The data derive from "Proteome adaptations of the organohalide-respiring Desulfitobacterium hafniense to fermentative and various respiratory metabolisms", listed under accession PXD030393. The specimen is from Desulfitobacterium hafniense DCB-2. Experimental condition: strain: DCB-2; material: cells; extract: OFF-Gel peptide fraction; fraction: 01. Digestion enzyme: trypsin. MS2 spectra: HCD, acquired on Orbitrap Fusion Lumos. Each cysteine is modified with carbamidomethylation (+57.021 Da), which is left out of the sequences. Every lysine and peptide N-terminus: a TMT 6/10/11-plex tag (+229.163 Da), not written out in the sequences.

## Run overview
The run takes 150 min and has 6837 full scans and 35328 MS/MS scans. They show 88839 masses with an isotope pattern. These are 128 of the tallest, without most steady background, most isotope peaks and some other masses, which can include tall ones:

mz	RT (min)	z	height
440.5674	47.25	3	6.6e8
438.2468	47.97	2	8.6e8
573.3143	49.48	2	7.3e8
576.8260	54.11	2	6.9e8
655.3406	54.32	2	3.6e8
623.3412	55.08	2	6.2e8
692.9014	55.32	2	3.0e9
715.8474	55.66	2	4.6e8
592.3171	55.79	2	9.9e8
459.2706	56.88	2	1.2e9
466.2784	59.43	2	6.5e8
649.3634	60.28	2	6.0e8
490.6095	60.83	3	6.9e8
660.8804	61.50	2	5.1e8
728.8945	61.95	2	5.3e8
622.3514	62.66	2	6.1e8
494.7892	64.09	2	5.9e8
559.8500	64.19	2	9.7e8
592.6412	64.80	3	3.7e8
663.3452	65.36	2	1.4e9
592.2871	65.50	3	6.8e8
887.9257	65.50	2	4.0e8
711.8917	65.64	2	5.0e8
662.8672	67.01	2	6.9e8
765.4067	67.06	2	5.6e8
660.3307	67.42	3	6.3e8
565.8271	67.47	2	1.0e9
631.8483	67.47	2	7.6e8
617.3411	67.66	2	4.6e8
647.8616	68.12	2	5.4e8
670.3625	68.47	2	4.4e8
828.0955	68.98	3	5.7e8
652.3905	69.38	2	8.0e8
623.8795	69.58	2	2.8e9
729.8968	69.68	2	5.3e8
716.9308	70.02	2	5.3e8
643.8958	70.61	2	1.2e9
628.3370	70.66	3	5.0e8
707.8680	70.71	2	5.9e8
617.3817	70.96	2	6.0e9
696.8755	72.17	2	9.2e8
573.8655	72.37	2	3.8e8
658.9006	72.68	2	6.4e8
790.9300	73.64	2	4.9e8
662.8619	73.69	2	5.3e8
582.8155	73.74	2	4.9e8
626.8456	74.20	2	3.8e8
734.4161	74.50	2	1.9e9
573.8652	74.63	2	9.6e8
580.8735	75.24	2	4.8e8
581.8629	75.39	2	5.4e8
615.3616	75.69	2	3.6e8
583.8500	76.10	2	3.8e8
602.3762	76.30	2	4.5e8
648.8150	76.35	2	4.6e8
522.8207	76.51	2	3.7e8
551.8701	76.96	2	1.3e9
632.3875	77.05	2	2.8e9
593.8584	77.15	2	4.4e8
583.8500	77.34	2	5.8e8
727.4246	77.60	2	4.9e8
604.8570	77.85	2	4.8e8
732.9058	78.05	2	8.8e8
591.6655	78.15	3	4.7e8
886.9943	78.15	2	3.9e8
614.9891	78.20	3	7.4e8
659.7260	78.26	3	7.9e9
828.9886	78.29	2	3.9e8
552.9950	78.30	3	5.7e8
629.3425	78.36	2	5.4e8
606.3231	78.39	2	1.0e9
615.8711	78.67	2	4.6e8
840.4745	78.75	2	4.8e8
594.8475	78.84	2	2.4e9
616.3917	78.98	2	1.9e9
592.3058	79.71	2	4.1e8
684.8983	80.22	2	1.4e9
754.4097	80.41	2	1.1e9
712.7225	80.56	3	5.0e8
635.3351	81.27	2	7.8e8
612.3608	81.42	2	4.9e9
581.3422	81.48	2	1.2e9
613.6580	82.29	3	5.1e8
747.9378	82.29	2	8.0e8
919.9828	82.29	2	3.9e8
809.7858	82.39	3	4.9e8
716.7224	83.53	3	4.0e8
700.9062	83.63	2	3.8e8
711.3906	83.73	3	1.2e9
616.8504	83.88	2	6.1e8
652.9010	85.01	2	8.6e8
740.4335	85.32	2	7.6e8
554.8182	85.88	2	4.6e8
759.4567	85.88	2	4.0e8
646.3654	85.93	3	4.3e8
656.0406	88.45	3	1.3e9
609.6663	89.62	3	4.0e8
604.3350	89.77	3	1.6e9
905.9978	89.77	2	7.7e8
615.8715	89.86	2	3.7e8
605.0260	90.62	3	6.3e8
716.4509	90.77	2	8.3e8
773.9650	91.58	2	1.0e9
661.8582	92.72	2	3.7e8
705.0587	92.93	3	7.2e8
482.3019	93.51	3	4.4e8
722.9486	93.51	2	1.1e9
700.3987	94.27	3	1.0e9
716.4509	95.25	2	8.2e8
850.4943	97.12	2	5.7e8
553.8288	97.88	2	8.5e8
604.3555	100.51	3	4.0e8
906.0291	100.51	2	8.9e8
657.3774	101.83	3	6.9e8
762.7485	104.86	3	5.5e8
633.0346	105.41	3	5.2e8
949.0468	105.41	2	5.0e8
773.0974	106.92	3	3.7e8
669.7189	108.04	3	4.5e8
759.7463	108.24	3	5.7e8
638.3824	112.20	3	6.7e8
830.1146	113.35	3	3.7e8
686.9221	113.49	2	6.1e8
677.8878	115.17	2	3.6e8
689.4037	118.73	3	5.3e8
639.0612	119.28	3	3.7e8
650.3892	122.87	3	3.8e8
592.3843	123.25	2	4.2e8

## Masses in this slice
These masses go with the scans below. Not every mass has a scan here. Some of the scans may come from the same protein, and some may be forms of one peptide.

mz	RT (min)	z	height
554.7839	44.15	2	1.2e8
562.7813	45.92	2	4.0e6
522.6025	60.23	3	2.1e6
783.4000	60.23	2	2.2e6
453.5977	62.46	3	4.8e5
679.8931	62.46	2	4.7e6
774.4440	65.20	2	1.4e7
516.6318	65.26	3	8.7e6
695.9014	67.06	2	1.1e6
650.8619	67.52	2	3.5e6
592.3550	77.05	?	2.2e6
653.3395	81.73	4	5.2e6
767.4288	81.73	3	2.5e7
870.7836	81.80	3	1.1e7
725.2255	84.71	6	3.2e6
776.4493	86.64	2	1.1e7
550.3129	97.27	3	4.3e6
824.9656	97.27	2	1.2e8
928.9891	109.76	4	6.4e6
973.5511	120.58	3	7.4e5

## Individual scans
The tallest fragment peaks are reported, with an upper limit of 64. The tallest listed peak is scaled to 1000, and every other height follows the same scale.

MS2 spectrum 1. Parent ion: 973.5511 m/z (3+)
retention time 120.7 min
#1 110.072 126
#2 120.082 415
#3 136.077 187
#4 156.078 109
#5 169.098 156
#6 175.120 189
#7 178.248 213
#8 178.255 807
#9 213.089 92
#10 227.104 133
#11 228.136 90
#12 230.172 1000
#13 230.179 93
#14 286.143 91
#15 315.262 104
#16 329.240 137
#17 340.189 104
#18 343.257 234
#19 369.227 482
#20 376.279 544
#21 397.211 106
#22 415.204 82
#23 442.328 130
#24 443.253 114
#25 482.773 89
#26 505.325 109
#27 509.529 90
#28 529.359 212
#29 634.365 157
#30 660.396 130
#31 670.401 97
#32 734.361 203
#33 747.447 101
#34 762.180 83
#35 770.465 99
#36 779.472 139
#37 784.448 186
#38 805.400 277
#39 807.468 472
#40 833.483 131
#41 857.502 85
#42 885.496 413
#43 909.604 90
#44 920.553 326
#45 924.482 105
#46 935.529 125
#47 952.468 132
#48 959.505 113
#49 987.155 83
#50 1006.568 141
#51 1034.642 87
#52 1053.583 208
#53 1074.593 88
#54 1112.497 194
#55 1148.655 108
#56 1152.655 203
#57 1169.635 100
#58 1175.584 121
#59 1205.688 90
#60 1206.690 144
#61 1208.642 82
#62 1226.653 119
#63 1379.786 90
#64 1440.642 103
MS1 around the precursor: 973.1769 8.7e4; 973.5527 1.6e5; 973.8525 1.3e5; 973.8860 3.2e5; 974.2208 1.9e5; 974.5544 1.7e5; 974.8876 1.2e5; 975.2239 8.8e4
Peak assignments:
- immonium Y, 136.077
- tag ion, 230.172
- a1, 315.262
- b1, 343.257
- y1, 376.279
- y2, 505.325
- y3, 634.365
- b4, 670.401
- y4, 747.447
- b5, 784.448
- a6, 857.502
- b6, 885.496
- y6, 935.529
- y7, 1006.568
- b8, 1053.583
- b9, 1152.655
- y8, 1169.635
- y9-H2O, 1208.642
- y9, 1226.653
- b11, 1379.786
Rank 1: IPTENTPAVLNLSLGYATSLEEK
Estimated probability: 99%

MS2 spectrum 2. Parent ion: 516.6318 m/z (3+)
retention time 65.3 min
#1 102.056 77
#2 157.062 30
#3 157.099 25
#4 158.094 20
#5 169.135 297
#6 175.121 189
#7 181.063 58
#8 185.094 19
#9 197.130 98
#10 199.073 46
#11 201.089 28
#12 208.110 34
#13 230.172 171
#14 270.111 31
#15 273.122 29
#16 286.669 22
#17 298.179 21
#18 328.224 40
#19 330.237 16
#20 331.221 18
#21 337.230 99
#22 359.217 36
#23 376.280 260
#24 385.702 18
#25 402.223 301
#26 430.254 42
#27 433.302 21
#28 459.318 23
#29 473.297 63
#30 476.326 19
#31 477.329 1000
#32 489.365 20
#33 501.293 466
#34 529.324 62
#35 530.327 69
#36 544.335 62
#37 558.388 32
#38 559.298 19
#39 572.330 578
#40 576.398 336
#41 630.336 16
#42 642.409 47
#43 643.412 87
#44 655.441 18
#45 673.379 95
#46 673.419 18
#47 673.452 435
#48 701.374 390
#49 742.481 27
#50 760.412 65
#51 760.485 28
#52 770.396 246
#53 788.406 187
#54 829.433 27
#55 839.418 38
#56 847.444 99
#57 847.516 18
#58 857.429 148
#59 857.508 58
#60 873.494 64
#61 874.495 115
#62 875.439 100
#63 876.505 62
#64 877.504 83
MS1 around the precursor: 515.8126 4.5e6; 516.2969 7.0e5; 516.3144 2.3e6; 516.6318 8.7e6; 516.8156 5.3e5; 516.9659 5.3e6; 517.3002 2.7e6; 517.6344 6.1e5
Peak assignments:
- immonium E, 102.056
- internal-SP-CO, 157.099
- internal-PV-CO, 169.135
- internal-SP, 185.094
- internal-PV, 197.130
- internal-AE, 201.089
- tag ion, 230.172
- internal-PVT, 298.179
- y4-H2O^2, 328.224
- y4^2, 337.230
- y1, 376.280
- b2, 402.223
- y2-H2O, 459.318
- a3, 473.297
- y2, 477.329
- b3, 501.293
- a4, 544.335
- y3-H2O, 558.388
- b4, 572.330
- y3, 576.398
- y4-H2O, 655.441
- a5, 673.379
- y4, 673.452
- b5, 701.374
- y5-H2O, 742.481
- a6, 760.412
- y5, 760.485
- b6-H2O, 770.396
- b6, 788.406
- a7, 847.444
- y6, 847.516
- b7-H2O, 857.429
- b7, 875.439
Rank 1: GDVAESSPVTK
Estimated probability: 99%

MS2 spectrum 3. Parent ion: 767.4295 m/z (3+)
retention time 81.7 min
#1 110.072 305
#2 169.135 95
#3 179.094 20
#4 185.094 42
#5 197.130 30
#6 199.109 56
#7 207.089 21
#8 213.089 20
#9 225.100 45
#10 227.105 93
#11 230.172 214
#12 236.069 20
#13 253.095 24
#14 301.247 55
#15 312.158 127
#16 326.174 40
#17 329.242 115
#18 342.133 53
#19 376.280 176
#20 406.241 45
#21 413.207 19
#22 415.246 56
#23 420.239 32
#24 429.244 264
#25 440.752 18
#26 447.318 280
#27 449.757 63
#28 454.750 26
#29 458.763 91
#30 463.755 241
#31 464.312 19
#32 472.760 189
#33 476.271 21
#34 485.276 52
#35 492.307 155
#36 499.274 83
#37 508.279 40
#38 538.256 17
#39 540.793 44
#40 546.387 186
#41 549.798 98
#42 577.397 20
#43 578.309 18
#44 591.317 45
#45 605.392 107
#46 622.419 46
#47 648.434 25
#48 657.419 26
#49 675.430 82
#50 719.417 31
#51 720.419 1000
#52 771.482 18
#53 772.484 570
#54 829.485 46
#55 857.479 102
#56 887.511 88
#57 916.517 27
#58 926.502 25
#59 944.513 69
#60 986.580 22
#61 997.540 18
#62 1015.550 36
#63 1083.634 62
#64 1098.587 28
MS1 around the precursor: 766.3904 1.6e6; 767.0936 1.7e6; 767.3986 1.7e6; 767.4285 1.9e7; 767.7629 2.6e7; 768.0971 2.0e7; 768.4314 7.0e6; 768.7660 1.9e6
Peak assignments:
- immonium H, 110.072
- internal-PV-CO, 169.135
- internal-DP-CO, 185.094
- internal-PV, 197.130
- internal-TP, 199.109
- internal-HS-H2O, 207.089
- internal-DP, 213.089
- internal-HS, 225.100
- internal-PE, 227.105
- tag ion, 230.172
- internal-DH, 253.095
- a1, 301.247
- internal-PVD, 312.158
- internal-PEV, 326.174
- b1, 329.242
- internal-DPE, 342.133
- y1, 376.280
- internal-TPVD, 413.207
- b5-H2O^2, 420.239
- b5^2, 429.244
- y2, 447.318
- b6-H2O^2, 463.755
- a2, 464.312
- b6^2, 472.760
- y7-NH3^2, 485.276
- b2, 492.307
- b7-H2O^2, 499.274
- b7^2, 508.279
- internal-PVDPE, 538.256
- y3, 546.387
- b8-H2O^2, 549.798
- a3, 577.397
- b3, 605.392
- y4-H2O, 657.419
- y4, 675.430
- b4, 720.419
- y5, 772.484
- a5, 829.485
- b5, 857.479
- y6, 887.511
- a6, 916.517
- b6-H2O, 926.502
- b6, 944.513
- y7, 986.580
- b7-H2O, 997.540
- b7, 1015.550
- y8, 1083.634
- b8-H2O, 1098.587
Rank 1: VYLDHSATTPVDPEVAK
Estimated probability: 99%

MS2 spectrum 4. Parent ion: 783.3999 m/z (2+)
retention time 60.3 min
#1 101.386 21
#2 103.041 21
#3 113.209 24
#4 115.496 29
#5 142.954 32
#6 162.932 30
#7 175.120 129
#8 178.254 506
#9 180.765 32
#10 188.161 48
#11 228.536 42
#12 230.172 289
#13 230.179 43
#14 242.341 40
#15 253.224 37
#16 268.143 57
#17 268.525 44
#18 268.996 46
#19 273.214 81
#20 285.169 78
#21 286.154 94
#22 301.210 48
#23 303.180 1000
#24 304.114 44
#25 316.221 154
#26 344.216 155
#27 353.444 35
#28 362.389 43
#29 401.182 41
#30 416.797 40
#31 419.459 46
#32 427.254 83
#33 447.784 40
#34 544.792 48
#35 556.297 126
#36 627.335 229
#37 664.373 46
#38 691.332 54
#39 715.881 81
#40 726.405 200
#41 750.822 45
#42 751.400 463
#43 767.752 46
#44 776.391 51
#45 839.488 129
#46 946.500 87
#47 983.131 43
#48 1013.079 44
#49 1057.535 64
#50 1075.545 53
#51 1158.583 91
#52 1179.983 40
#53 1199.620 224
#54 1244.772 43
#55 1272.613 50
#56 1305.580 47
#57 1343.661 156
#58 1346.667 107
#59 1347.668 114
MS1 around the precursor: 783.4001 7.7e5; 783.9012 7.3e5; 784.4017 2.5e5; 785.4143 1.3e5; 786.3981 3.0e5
Peak assignments:
- y1, 175.120
- tag ion, 230.172
- y2-H2O, 285.169
- y2-NH3, 286.154
- y2, 303.180
- a1, 316.221
- b1, 344.216
- y3-NH3, 401.182
- b2-CH4SO, 427.254
- b3-CH4SO, 556.297
- b4-CH4SO, 627.335
- b4, 691.332
- b5-CH4SO, 726.405
- prec-CH4SO^2, 751.400
- y7, 776.391
- b6-CH4SO, 839.488
- y9, 946.500
- y10-H2O, 1057.535
- y10, 1075.545
- y11-CH4SO, 1158.583
- b10-CH4SO, 1199.620
Rank 1: NM[Oxidation]EAVLSSADQR
Estimated probability: 99%

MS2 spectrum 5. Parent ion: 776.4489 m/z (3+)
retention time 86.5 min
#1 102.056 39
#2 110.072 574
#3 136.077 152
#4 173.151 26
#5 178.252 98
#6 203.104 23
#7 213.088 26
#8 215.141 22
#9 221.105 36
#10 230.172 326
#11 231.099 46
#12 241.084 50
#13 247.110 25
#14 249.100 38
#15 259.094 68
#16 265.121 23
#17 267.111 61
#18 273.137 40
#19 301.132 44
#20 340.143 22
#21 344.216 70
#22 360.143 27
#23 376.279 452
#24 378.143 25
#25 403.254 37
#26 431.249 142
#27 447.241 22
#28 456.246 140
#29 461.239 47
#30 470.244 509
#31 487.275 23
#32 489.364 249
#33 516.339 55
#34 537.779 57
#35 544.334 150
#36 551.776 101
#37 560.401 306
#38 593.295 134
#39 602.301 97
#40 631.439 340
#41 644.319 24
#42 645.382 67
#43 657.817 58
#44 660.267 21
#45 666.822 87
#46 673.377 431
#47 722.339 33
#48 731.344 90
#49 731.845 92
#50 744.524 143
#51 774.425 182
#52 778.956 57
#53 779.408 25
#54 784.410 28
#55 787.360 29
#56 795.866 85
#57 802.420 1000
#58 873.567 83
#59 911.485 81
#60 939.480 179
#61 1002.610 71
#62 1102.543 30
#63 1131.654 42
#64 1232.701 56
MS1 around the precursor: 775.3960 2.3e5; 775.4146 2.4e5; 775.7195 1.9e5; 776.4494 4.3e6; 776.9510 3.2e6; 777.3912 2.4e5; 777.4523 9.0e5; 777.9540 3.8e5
Peak assignments: no assignments
Rank 1: unassigned

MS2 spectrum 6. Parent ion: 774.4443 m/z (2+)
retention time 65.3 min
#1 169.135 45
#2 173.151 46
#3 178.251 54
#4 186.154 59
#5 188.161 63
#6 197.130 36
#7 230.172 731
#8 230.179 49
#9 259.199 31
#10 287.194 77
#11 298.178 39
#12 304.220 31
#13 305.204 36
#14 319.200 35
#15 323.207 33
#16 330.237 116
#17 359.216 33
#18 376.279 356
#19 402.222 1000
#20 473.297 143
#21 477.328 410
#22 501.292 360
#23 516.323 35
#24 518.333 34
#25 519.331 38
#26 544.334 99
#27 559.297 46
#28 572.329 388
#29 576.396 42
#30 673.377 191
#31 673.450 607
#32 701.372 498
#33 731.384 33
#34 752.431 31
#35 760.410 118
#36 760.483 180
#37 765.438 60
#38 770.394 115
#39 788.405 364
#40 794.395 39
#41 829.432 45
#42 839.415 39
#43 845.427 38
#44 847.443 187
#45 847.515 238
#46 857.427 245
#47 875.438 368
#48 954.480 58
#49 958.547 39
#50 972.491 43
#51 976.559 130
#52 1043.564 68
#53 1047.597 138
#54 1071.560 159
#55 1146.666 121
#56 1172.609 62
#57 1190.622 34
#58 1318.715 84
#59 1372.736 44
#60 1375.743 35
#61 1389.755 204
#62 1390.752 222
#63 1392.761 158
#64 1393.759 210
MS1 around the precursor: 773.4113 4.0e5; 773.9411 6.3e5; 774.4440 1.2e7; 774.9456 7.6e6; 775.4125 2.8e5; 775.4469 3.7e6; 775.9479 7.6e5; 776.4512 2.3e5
Same neutral mass as scan 2, at another charge and at about the same time. Shared peaks include that scan's b6, b7, y1, y2, y3, y4, y5 and y6.
Peak assignments:
- internal-PV-CO, 169.135
- internal-PV, 197.130
- tag ion, 230.172
- a1, 259.199
- b1, 287.194
- internal-PVT, 298.178
- y1, 376.279
- b2, 402.222
- a3, 473.297
- y2, 477.328
- b3, 501.292
- a4, 544.334
- b4, 572.329
- y3, 576.396
- a5, 673.377
- y4, 673.450
- b5, 701.372
- a6, 760.410
- y5, 760.483
- prec-H2O^2, 765.438
- b6-H2O, 770.394
- b6, 788.405
- a7, 847.443
- y6, 847.515
- b7-H2O, 857.427
- b7, 875.438
- b8-H2O, 954.480
- y7-H2O, 958.547
- b8, 972.491
- y7, 976.559
- a9, 1043.564
- y8, 1047.597
- b9, 1071.560
- y9, 1146.666
- b10, 1172.609
Rank 1: GDVAESSPVTK
Estimated probability: 99%

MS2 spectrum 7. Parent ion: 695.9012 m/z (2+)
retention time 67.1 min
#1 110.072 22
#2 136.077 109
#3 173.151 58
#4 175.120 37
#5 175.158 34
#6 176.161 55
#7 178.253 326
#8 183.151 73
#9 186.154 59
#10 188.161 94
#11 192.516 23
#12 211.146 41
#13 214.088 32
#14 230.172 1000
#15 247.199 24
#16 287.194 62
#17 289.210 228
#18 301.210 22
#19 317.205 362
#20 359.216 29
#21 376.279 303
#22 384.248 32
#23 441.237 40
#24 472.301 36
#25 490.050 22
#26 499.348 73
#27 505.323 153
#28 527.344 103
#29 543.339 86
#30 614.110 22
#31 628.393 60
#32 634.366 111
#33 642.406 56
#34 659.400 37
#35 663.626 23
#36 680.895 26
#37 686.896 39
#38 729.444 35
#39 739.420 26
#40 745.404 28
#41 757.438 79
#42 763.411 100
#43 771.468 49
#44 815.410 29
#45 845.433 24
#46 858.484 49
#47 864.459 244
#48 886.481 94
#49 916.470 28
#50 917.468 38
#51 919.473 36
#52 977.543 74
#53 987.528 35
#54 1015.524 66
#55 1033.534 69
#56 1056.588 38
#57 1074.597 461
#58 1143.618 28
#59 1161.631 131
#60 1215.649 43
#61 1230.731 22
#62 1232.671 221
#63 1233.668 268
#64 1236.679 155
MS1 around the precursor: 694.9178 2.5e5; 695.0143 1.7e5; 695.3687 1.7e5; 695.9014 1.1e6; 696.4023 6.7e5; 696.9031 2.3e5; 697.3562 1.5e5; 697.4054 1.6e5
Peak assignments:
- internal-PL-CO, 183.151
- internal-PL, 211.146
- tag ion, 230.172
- a1, 289.210
- b1, 317.205
- y1, 376.279
- internal-PLTE, 441.237
- a3, 499.348
- y2, 505.323
- b3, 527.344
- b4, 628.393
- y3, 634.366
- prec-H2O^2, 686.896
- a5, 729.444
- b5-H2O, 739.420
- y4-H2O, 745.404
- b5, 757.438
- y4, 763.411
- a6, 858.484
- y5, 864.459
- b6, 886.481
- y6, 977.543
- a7, 987.528
- b7, 1015.524
- y7-H2O, 1056.588
- y7, 1074.597
Rank 1: SPLTEEEK
Estimated probability: 99%

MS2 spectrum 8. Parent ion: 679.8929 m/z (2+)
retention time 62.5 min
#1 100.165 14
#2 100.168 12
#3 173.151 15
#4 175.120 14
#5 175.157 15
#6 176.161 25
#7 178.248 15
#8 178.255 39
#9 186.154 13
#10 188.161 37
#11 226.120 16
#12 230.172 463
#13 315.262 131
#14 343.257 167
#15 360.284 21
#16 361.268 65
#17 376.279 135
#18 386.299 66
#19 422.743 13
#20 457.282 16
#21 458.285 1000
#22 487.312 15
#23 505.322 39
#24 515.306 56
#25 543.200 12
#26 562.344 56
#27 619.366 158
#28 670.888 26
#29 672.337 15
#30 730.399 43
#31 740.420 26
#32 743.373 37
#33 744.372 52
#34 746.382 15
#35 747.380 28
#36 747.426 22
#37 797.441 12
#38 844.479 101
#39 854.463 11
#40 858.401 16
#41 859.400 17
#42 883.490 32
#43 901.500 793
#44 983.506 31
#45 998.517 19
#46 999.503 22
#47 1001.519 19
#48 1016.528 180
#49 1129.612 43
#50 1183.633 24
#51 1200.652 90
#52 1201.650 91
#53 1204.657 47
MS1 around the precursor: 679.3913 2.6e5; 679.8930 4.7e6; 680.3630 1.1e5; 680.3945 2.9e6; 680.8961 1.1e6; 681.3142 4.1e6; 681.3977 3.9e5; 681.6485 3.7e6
Peak assignments:
- internal-PQ, 226.120
- tag ion, 230.172
- a1, 315.262
- b1, 343.257
- y1, 376.279
- y6^2, 422.743
- b2, 458.285
- a3, 487.312
- y2, 505.322
- b3, 515.306
- y3, 562.344
- y4, 619.366
- prec-H2O^2, 670.888
- y5-NH3, 730.399
- b5, 740.420
- y5, 747.426
- b6, 797.441
- y6, 844.479
- b7, 854.463
- y7-H2O, 883.490
- y7, 901.500
- b8, 983.506
- y8-H2O, 998.517
- y8-NH3, 999.503
- y8, 1016.528
Rank 1: LN[Deamidated]GPQGGEK
Estimated probability: 99%

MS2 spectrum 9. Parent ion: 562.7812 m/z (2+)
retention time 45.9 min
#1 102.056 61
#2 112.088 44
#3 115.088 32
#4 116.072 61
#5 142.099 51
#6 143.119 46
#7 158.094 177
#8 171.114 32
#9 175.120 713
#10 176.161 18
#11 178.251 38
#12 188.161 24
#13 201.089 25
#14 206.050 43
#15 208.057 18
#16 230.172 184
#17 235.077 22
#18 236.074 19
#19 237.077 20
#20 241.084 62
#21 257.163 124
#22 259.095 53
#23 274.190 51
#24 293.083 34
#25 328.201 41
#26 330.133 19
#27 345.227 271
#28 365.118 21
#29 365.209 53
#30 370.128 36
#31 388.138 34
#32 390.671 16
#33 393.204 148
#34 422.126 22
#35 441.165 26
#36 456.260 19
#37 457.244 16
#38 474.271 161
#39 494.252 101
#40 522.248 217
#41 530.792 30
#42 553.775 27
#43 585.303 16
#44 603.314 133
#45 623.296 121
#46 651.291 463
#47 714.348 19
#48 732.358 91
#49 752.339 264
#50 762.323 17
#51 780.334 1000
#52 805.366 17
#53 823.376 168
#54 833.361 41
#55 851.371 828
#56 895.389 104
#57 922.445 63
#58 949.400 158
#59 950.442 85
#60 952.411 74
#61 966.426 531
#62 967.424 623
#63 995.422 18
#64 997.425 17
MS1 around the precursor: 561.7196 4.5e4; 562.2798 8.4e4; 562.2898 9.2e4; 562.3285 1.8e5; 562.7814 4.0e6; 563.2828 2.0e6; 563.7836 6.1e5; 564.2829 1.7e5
Peak assignments:
- immonium E, 102.056
- immonium R-NH3, 112.088
- internal-AV-CO, 143.119
- y1-NH3, 158.094
- internal-AV, 171.114
- y1, 175.120
- internal-EA, 201.089
- tag ion, 230.172
- internal-EE-H2O, 241.084
- y2-NH3, 257.163
- internal-EE, 259.095
- y2, 274.190
- y3-NH3, 328.201
- internal-EEA, 330.133
- y3, 345.227
- a1, 365.209
- internal-EEE-H2O, 370.128
- internal-EEE, 388.138
- b1, 393.204
- y4-H2O, 456.260
- y4-NH3, 457.244
- y4, 474.271
- a2, 494.252
- b2, 522.248
- prec-H2O^2, 553.775
- y5-H2O, 585.303
- y5, 603.314
- a3, 623.296
- b3, 651.291
- y6-H2O, 714.348
- y6, 732.358
- a4, 752.339
- b4-H2O, 762.323
- b4, 780.334
- a5, 823.376
- b5-H2O, 833.361
- b5, 851.371
- a6, 922.445
- b6, 950.442
Rank 1: M[Dioxidation]EEEAVR
Estimated probability: 90%

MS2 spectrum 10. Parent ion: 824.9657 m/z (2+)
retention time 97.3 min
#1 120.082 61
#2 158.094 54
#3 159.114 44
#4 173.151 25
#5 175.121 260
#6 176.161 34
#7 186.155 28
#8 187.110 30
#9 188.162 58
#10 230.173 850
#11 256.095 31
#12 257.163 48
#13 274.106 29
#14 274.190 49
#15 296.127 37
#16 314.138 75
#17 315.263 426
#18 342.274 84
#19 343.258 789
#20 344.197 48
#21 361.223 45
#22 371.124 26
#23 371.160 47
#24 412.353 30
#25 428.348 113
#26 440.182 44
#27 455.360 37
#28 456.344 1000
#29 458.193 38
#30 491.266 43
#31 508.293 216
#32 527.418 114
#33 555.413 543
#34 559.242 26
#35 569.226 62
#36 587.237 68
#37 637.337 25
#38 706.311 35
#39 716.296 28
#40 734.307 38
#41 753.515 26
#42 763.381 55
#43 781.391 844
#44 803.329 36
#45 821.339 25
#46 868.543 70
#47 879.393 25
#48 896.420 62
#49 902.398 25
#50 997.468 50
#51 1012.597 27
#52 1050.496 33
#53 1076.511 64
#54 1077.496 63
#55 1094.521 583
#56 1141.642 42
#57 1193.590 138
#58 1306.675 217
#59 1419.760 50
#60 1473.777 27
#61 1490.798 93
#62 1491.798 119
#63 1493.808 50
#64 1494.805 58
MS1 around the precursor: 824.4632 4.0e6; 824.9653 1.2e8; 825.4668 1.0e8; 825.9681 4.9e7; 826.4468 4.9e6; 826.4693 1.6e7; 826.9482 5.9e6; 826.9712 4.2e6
Peak assignments:
- immonium F, 120.082
- y1-NH3, 158.094
- internal-SV-CO, 159.114
- y1, 175.121
- internal-SV, 187.110
- tag ion, 230.173
- internal-TDG-H2O, 256.095
- y2-NH3, 257.163
- internal-TDG, 274.106
- y2, 274.190
- internal-PTD-H2O, 296.127
- internal-PTD, 314.138
- a1, 315.263
- b1, 343.258
- y3-NH3, 344.197
- y3, 361.223
- internal-PTDG, 371.160
- a2, 428.348
- b2, 456.344
- internal-PTDGS, 458.193
- y4-NH3, 491.266
- y4, 508.293
- a3, 527.418
- b3, 555.413
- internal-PTDGSE, 587.237
- y5, 637.337
- b5, 753.515
- y7-H2O, 763.381
- y7, 781.391
- b6, 868.543
- y8-NH3, 879.393
- y8, 896.420
- y9, 997.468
- b8, 1012.597
- y10-H2O, 1076.511
- y10-NH3, 1077.496
- y10, 1094.521
- b9, 1141.642
- y11, 1193.590
- y12, 1306.675
Rank 1: ILVPTDGSEFSVR
Estimated probability: 99%

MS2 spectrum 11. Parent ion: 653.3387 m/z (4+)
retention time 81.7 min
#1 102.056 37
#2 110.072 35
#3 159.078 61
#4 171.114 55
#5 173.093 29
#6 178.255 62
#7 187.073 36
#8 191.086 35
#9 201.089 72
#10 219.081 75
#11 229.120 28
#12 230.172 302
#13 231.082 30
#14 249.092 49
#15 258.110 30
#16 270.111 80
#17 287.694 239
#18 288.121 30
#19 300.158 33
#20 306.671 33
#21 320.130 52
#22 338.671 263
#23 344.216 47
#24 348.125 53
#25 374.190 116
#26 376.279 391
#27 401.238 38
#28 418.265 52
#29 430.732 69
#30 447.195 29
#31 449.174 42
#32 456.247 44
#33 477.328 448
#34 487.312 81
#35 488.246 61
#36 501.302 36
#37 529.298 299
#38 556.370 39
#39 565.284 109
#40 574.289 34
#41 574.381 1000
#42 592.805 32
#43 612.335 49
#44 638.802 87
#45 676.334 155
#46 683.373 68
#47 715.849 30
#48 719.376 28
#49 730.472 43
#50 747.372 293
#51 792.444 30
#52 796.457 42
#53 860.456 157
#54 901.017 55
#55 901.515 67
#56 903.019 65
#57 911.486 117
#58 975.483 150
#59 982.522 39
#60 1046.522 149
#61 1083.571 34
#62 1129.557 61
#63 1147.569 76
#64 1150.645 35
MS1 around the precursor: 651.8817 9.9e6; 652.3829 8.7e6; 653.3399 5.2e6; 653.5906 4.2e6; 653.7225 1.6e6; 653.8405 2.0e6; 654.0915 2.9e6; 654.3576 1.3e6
Peak assignments:
- immonium E, 102.056
- internal-SA, 159.078
- internal-AT, 173.093
- internal-DA, 187.073
- internal-M[Oxidation]A-CO, 191.086
- internal-AE, 201.089
- internal-M[Oxidation]A, 219.081
- internal-LD, 229.120
- tag ion, 230.172
- internal-TM[Oxidation]-H2O, 231.082
- internal-TM[Oxidation], 249.092
- internal-AEG, 258.110
- internal-DAT-H2O, 270.111
- y3^2, 287.694
- internal-DAT, 288.121
- internal-ALD, 300.158
- internal-ATM[Oxidation], 320.130
- b1, 344.216
- internal-M[Oxidation]AE, 348.125
- y1, 376.279
- b2, 401.238
- internal-M[Oxidation]ALD, 447.195
- internal-TM[Oxidation]AE, 449.174
- y2, 477.328
- a3, 501.302
- b3, 529.298
- y3-H2O, 556.370
- y3, 574.381
- b4-CH4SO, 612.335
- b4, 676.334
- b5-CH4SO, 683.373
- a5, 719.376
- y5, 730.472
- b5, 747.372
- b6-CH4SO, 796.457
- b6, 860.456
- b7-CH4SO, 911.486
- b7, 975.483
- b8-CH4SO, 982.522
- b8, 1046.522
- b9-CH4SO, 1083.571
- b9-H2O, 1129.557
- b9, 1147.569
Rank 1: NGQM[Oxidation]ALDATM[Oxidation]AEVSAEGVPTK
Estimated probability: 99%

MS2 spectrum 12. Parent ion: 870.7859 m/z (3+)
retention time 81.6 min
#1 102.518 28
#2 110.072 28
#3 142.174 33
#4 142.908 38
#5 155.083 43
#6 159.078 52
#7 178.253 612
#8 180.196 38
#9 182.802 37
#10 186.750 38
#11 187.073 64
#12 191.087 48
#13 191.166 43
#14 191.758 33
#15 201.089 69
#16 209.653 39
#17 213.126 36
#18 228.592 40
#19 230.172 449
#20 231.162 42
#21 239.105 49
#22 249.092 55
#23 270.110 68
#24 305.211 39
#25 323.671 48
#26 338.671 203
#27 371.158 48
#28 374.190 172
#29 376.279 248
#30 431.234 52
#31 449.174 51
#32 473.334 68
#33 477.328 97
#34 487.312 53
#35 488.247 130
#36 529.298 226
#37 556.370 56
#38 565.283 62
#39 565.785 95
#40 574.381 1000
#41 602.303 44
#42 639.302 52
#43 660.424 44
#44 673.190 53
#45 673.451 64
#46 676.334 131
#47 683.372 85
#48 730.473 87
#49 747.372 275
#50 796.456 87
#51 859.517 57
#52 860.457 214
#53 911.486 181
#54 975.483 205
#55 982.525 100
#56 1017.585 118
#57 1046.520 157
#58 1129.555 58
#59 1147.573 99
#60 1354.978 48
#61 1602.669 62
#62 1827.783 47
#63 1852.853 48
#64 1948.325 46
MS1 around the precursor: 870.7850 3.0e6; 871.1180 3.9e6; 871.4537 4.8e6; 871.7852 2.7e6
The same neutral mass as scan 11, at another charge and at about the same time. Recurring here: scan 11's b6, b7, b8, b9, y1, y2, y3 and y5.
Peak assignments:
- internal-SA, 159.078
- internal-DA, 187.073
- internal-AE, 201.089
- tag ion, 230.172
- internal-TM[Oxidation], 249.092
- y1, 376.279
- internal-TM[Oxidation]AE, 449.174
- y2, 477.328
- b3, 529.298
- y3-H2O, 556.370
- y3, 574.381
- y4, 673.451
- b4, 676.334
- b5-CH4SO, 683.372
- y5, 730.473
- b5, 747.372
- b6-CH4SO, 796.456
- y6, 859.517
- b6, 860.457
- b7-CH4SO, 911.486
- b7, 975.483
- b8-CH4SO, 982.525
- y8, 1017.585
- b8, 1046.520
- b9-H2O, 1129.555
- b9, 1147.573
Rank 1: NGQM[Oxidation]ALDATM[Oxidation]AEVSAEGVPTK
Estimated probability: 99%

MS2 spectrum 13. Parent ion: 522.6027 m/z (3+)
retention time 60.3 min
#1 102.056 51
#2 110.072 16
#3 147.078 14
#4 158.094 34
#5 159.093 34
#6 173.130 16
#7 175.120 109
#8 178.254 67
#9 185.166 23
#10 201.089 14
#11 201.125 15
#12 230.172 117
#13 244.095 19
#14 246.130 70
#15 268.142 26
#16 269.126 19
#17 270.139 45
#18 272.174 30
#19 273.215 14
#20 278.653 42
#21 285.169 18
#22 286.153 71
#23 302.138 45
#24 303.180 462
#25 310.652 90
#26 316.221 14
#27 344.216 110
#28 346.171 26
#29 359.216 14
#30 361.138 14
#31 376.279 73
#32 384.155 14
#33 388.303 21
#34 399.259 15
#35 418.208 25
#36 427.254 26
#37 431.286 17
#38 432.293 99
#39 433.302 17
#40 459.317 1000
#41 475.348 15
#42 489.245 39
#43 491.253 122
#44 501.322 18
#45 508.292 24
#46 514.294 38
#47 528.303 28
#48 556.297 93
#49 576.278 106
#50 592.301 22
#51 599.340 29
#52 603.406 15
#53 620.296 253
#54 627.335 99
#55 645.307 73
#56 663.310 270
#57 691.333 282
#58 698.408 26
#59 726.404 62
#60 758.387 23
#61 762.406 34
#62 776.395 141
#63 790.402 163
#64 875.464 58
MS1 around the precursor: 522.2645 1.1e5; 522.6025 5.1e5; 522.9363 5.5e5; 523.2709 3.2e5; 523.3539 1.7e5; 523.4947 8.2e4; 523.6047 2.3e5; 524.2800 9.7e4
The same neutral mass as scan 4, at another charge and at about the same time. Shared peaks include scan 4's b1, b4, y1, y2 and y7.
Peak assignments:
- immonium E, 102.056
- y1-NH3, 158.094
- internal-LS-CO, 173.130
- y1, 175.120
- internal-EA, 201.089
- internal-LS, 201.125
- tag ion, 230.172
- internal-DQ, 244.095
- y2-H2O, 285.169
- y2-NH3, 286.153
- y2, 303.180
- a1, 316.221
- b1, 344.216
- internal-SSAD, 361.138
- y3, 418.208
- b2-CH4SO, 427.254
- y4, 489.245
- b2, 491.253
- b3-CH4SO, 556.297
- y5, 576.278
- a3, 592.301
- b3, 620.296
- b4-CH4SO, 627.335
- y6, 663.310
- b4, 691.333
- b5-CH4SO, 726.404
- y7-H2O, 758.387
- a5, 762.406
- y7, 776.395
- b5, 790.402
- y8, 875.464
Rank 1: NM[Oxidation]EAVLSSADQR
Estimated probability: 99%

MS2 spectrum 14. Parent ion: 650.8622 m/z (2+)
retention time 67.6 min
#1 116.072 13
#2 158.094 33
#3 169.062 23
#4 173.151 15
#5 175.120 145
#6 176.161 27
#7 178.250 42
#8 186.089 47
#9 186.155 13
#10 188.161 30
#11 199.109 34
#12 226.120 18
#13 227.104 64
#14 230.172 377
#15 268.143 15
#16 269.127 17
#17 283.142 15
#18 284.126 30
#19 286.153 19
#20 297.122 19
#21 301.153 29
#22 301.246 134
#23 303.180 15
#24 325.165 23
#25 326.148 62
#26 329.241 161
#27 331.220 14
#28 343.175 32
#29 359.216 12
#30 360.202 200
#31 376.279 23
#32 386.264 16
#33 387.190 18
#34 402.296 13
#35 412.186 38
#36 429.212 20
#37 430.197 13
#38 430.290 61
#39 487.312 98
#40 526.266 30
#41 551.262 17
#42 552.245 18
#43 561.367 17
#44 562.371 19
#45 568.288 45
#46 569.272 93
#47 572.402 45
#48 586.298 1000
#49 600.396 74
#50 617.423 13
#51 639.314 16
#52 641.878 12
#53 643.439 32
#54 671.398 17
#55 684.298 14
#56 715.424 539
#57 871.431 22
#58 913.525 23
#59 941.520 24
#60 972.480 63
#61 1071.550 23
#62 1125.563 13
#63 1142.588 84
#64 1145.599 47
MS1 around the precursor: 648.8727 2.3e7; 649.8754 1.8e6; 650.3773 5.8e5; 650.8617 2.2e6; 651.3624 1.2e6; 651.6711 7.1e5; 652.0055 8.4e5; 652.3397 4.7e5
Peak assignments:
- y1-NH3, 158.094
- y1, 175.120
- internal-GQ, 186.089
- internal-PE-CO, 199.109
- internal-PE, 227.104
- tag ion, 230.172
- internal-PEG, 284.126
- y2-NH3, 286.153
- a1, 301.246
- y2, 303.180
- b1, 329.241
- y3-NH3, 343.175
- y3, 360.202
- internal-TGLD, 387.190
- a2, 402.296
- internal-PEGQ, 412.186
- b2, 430.290
- b3, 487.312
- y5-H2O, 568.288
- y5-NH3, 569.272
- a4, 572.402
- y5, 586.298
- b4, 600.396
- y6-NH3, 684.298
- b5, 715.424
- y8, 871.431
- a7, 913.525
- b7, 941.520
- y9, 972.480
Rank 1: VTGLDPEGQR
Estimated probability: 99%

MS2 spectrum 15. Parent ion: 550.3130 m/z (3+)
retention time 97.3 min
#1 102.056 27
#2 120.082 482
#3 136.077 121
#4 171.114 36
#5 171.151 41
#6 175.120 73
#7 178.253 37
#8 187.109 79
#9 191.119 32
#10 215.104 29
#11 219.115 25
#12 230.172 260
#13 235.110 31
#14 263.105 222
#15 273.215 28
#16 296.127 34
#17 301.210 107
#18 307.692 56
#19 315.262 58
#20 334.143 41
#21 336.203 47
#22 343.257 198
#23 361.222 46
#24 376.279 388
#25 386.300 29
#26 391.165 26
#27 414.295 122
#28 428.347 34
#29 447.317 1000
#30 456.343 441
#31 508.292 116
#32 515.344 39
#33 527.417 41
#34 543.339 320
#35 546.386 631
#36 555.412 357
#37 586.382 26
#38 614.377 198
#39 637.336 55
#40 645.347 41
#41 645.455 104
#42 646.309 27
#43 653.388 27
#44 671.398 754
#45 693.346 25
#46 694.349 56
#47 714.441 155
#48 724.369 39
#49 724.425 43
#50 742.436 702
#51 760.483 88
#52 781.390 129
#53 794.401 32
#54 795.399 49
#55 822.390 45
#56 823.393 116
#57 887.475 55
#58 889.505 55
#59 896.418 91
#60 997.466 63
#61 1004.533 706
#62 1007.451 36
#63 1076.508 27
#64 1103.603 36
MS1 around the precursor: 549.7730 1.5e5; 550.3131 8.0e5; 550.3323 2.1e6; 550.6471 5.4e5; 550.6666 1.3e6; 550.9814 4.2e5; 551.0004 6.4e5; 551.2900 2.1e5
The same neutral mass as scan 10, in a different charge state and at about the same time. The peaks in common include that scan's b3, y1, y3, y4, y5, y7, y8 and y9.
Peak assignments:
- immonium E, 102.056
- immonium F, 120.082
- y1, 175.120
- tag ion, 230.172
- a1, 315.262
- b1, 343.257
- y3, 361.222
- a2, 428.347
- b2, 456.343
- y4, 508.292
- a3, 527.417
- b3, 555.412
- y5, 637.336
- y6, 724.369
- y7, 781.390
- y8, 896.418
- y9, 997.466
- y10-H2O, 1076.508
Rank 1: ILVPTDGSEFSVR
Estimated probability: 99%

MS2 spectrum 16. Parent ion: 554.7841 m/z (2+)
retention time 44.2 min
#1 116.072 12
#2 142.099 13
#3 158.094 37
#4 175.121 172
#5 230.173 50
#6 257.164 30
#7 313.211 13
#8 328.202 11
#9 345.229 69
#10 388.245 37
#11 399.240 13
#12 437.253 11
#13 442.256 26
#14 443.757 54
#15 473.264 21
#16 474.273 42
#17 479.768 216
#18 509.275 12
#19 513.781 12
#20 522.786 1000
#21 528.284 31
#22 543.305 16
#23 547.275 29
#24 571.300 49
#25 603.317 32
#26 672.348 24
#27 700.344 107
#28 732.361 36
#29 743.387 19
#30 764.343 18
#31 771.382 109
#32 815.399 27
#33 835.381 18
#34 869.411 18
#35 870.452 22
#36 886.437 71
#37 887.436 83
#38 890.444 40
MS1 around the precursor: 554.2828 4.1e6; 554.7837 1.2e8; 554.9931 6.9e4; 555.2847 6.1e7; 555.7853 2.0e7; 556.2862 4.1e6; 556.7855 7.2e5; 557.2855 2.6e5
Against scan 9, the neutral mass is about 15.99 Da lighter. Shared peaks include that scan's y1, y3, y4, y5 and y6. Shifted by that mass: scan 9's b4 to 764.343, b5 to 835.381.
Peak assignments:
- y1-NH3, 158.094
- y1, 175.121
- tag ion, 230.173
- y2-NH3, 257.164
- y3-NH3, 328.202
- y3, 345.229
- b2-CH4SO, 442.256
- y4, 474.273
- prec-CH4SO^2, 522.786
- b3-CH4SO, 571.300
- y5, 603.317
- b4-CH4SO, 700.344
- y6, 732.361
- b4, 764.343
- b5-CH4SO, 771.382
- b5, 835.381
- b6-CH4SO, 870.452
Rank 1: M[Oxidation]EEEAVR
Estimated probability: 99%

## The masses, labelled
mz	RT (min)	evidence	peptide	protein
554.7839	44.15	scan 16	M[Oxidation]EEEAVR	iscS
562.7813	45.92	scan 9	M[Dioxidation]EEEAVR	iscS
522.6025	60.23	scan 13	NM[Oxidation]EAVLSSADQR	Diguanylate cyclase (B8FUY7)
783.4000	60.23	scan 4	NM[Oxidation]EAVLSSADQR	Diguanylate cyclase (B8FUY7)
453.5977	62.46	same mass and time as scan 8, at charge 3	LN[Deamidated]GPQGGEK	iscS
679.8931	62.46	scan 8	LN[Deamidated]GPQGGEK	iscS
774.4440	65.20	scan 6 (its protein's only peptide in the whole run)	GDVAESSPVTK	NADH-quinone oxidoreductase subunit J (B8FRK1) (rests on one peptide)
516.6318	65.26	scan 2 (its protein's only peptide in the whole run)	GDVAESSPVTK	NADH-quinone oxidoreductase subunit J (B8FRK1) (rests on one peptide)
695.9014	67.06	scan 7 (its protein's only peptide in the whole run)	SPLTEEEK	ABC transporter related (B8FT96) (rests on one peptide)
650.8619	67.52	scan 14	VTGLDPEGQR	FAD-dependent pyridine nucleotide-disulphide oxidoreductase (B8FX60)
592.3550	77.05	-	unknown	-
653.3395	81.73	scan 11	NGQM[Oxidation]ALDATM[Oxidation]AEVSAEGVPTK	UspA domain protein (B8G1S8)
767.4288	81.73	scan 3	VYLDHSATTPVDPEVAK	iscS
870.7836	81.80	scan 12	NGQM[Oxidation]ALDATM[Oxidation]AEVSAEGVPTK	UspA domain protein (B8G1S8)
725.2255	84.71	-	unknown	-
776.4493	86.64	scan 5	unknown	-
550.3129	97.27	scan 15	ILVPTDGSEFSVR	UspA domain protein (B8G1S8)
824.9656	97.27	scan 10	ILVPTDGSEFSVR	UspA domain protein (B8G1S8)
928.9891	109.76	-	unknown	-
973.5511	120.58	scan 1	IPTENTPAVLNLSLGYATSLEEK	Diguanylate cyclase (B8FUY7)

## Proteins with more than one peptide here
- Scans 1, 4 and 13: 2 peptides of Diguanylate cyclase (Dhaf_0567, B8FUY7). These scans cover residues 228-262 of its 280 residues.
- Scans 3, 8, 9 and 16: 3 peptides of Cysteine desulfurase IscS (iscS, B8FQR1). These scans cover residues 4-20, 257-263 and 284-292 of its 400 residues.
- Scans 10, 11, 12 and 15: 2 peptides of UspA domain protein (Dhaf_0384, B8G1S8). These scans cover residues 5-17 and 64-84 of its 142 residues.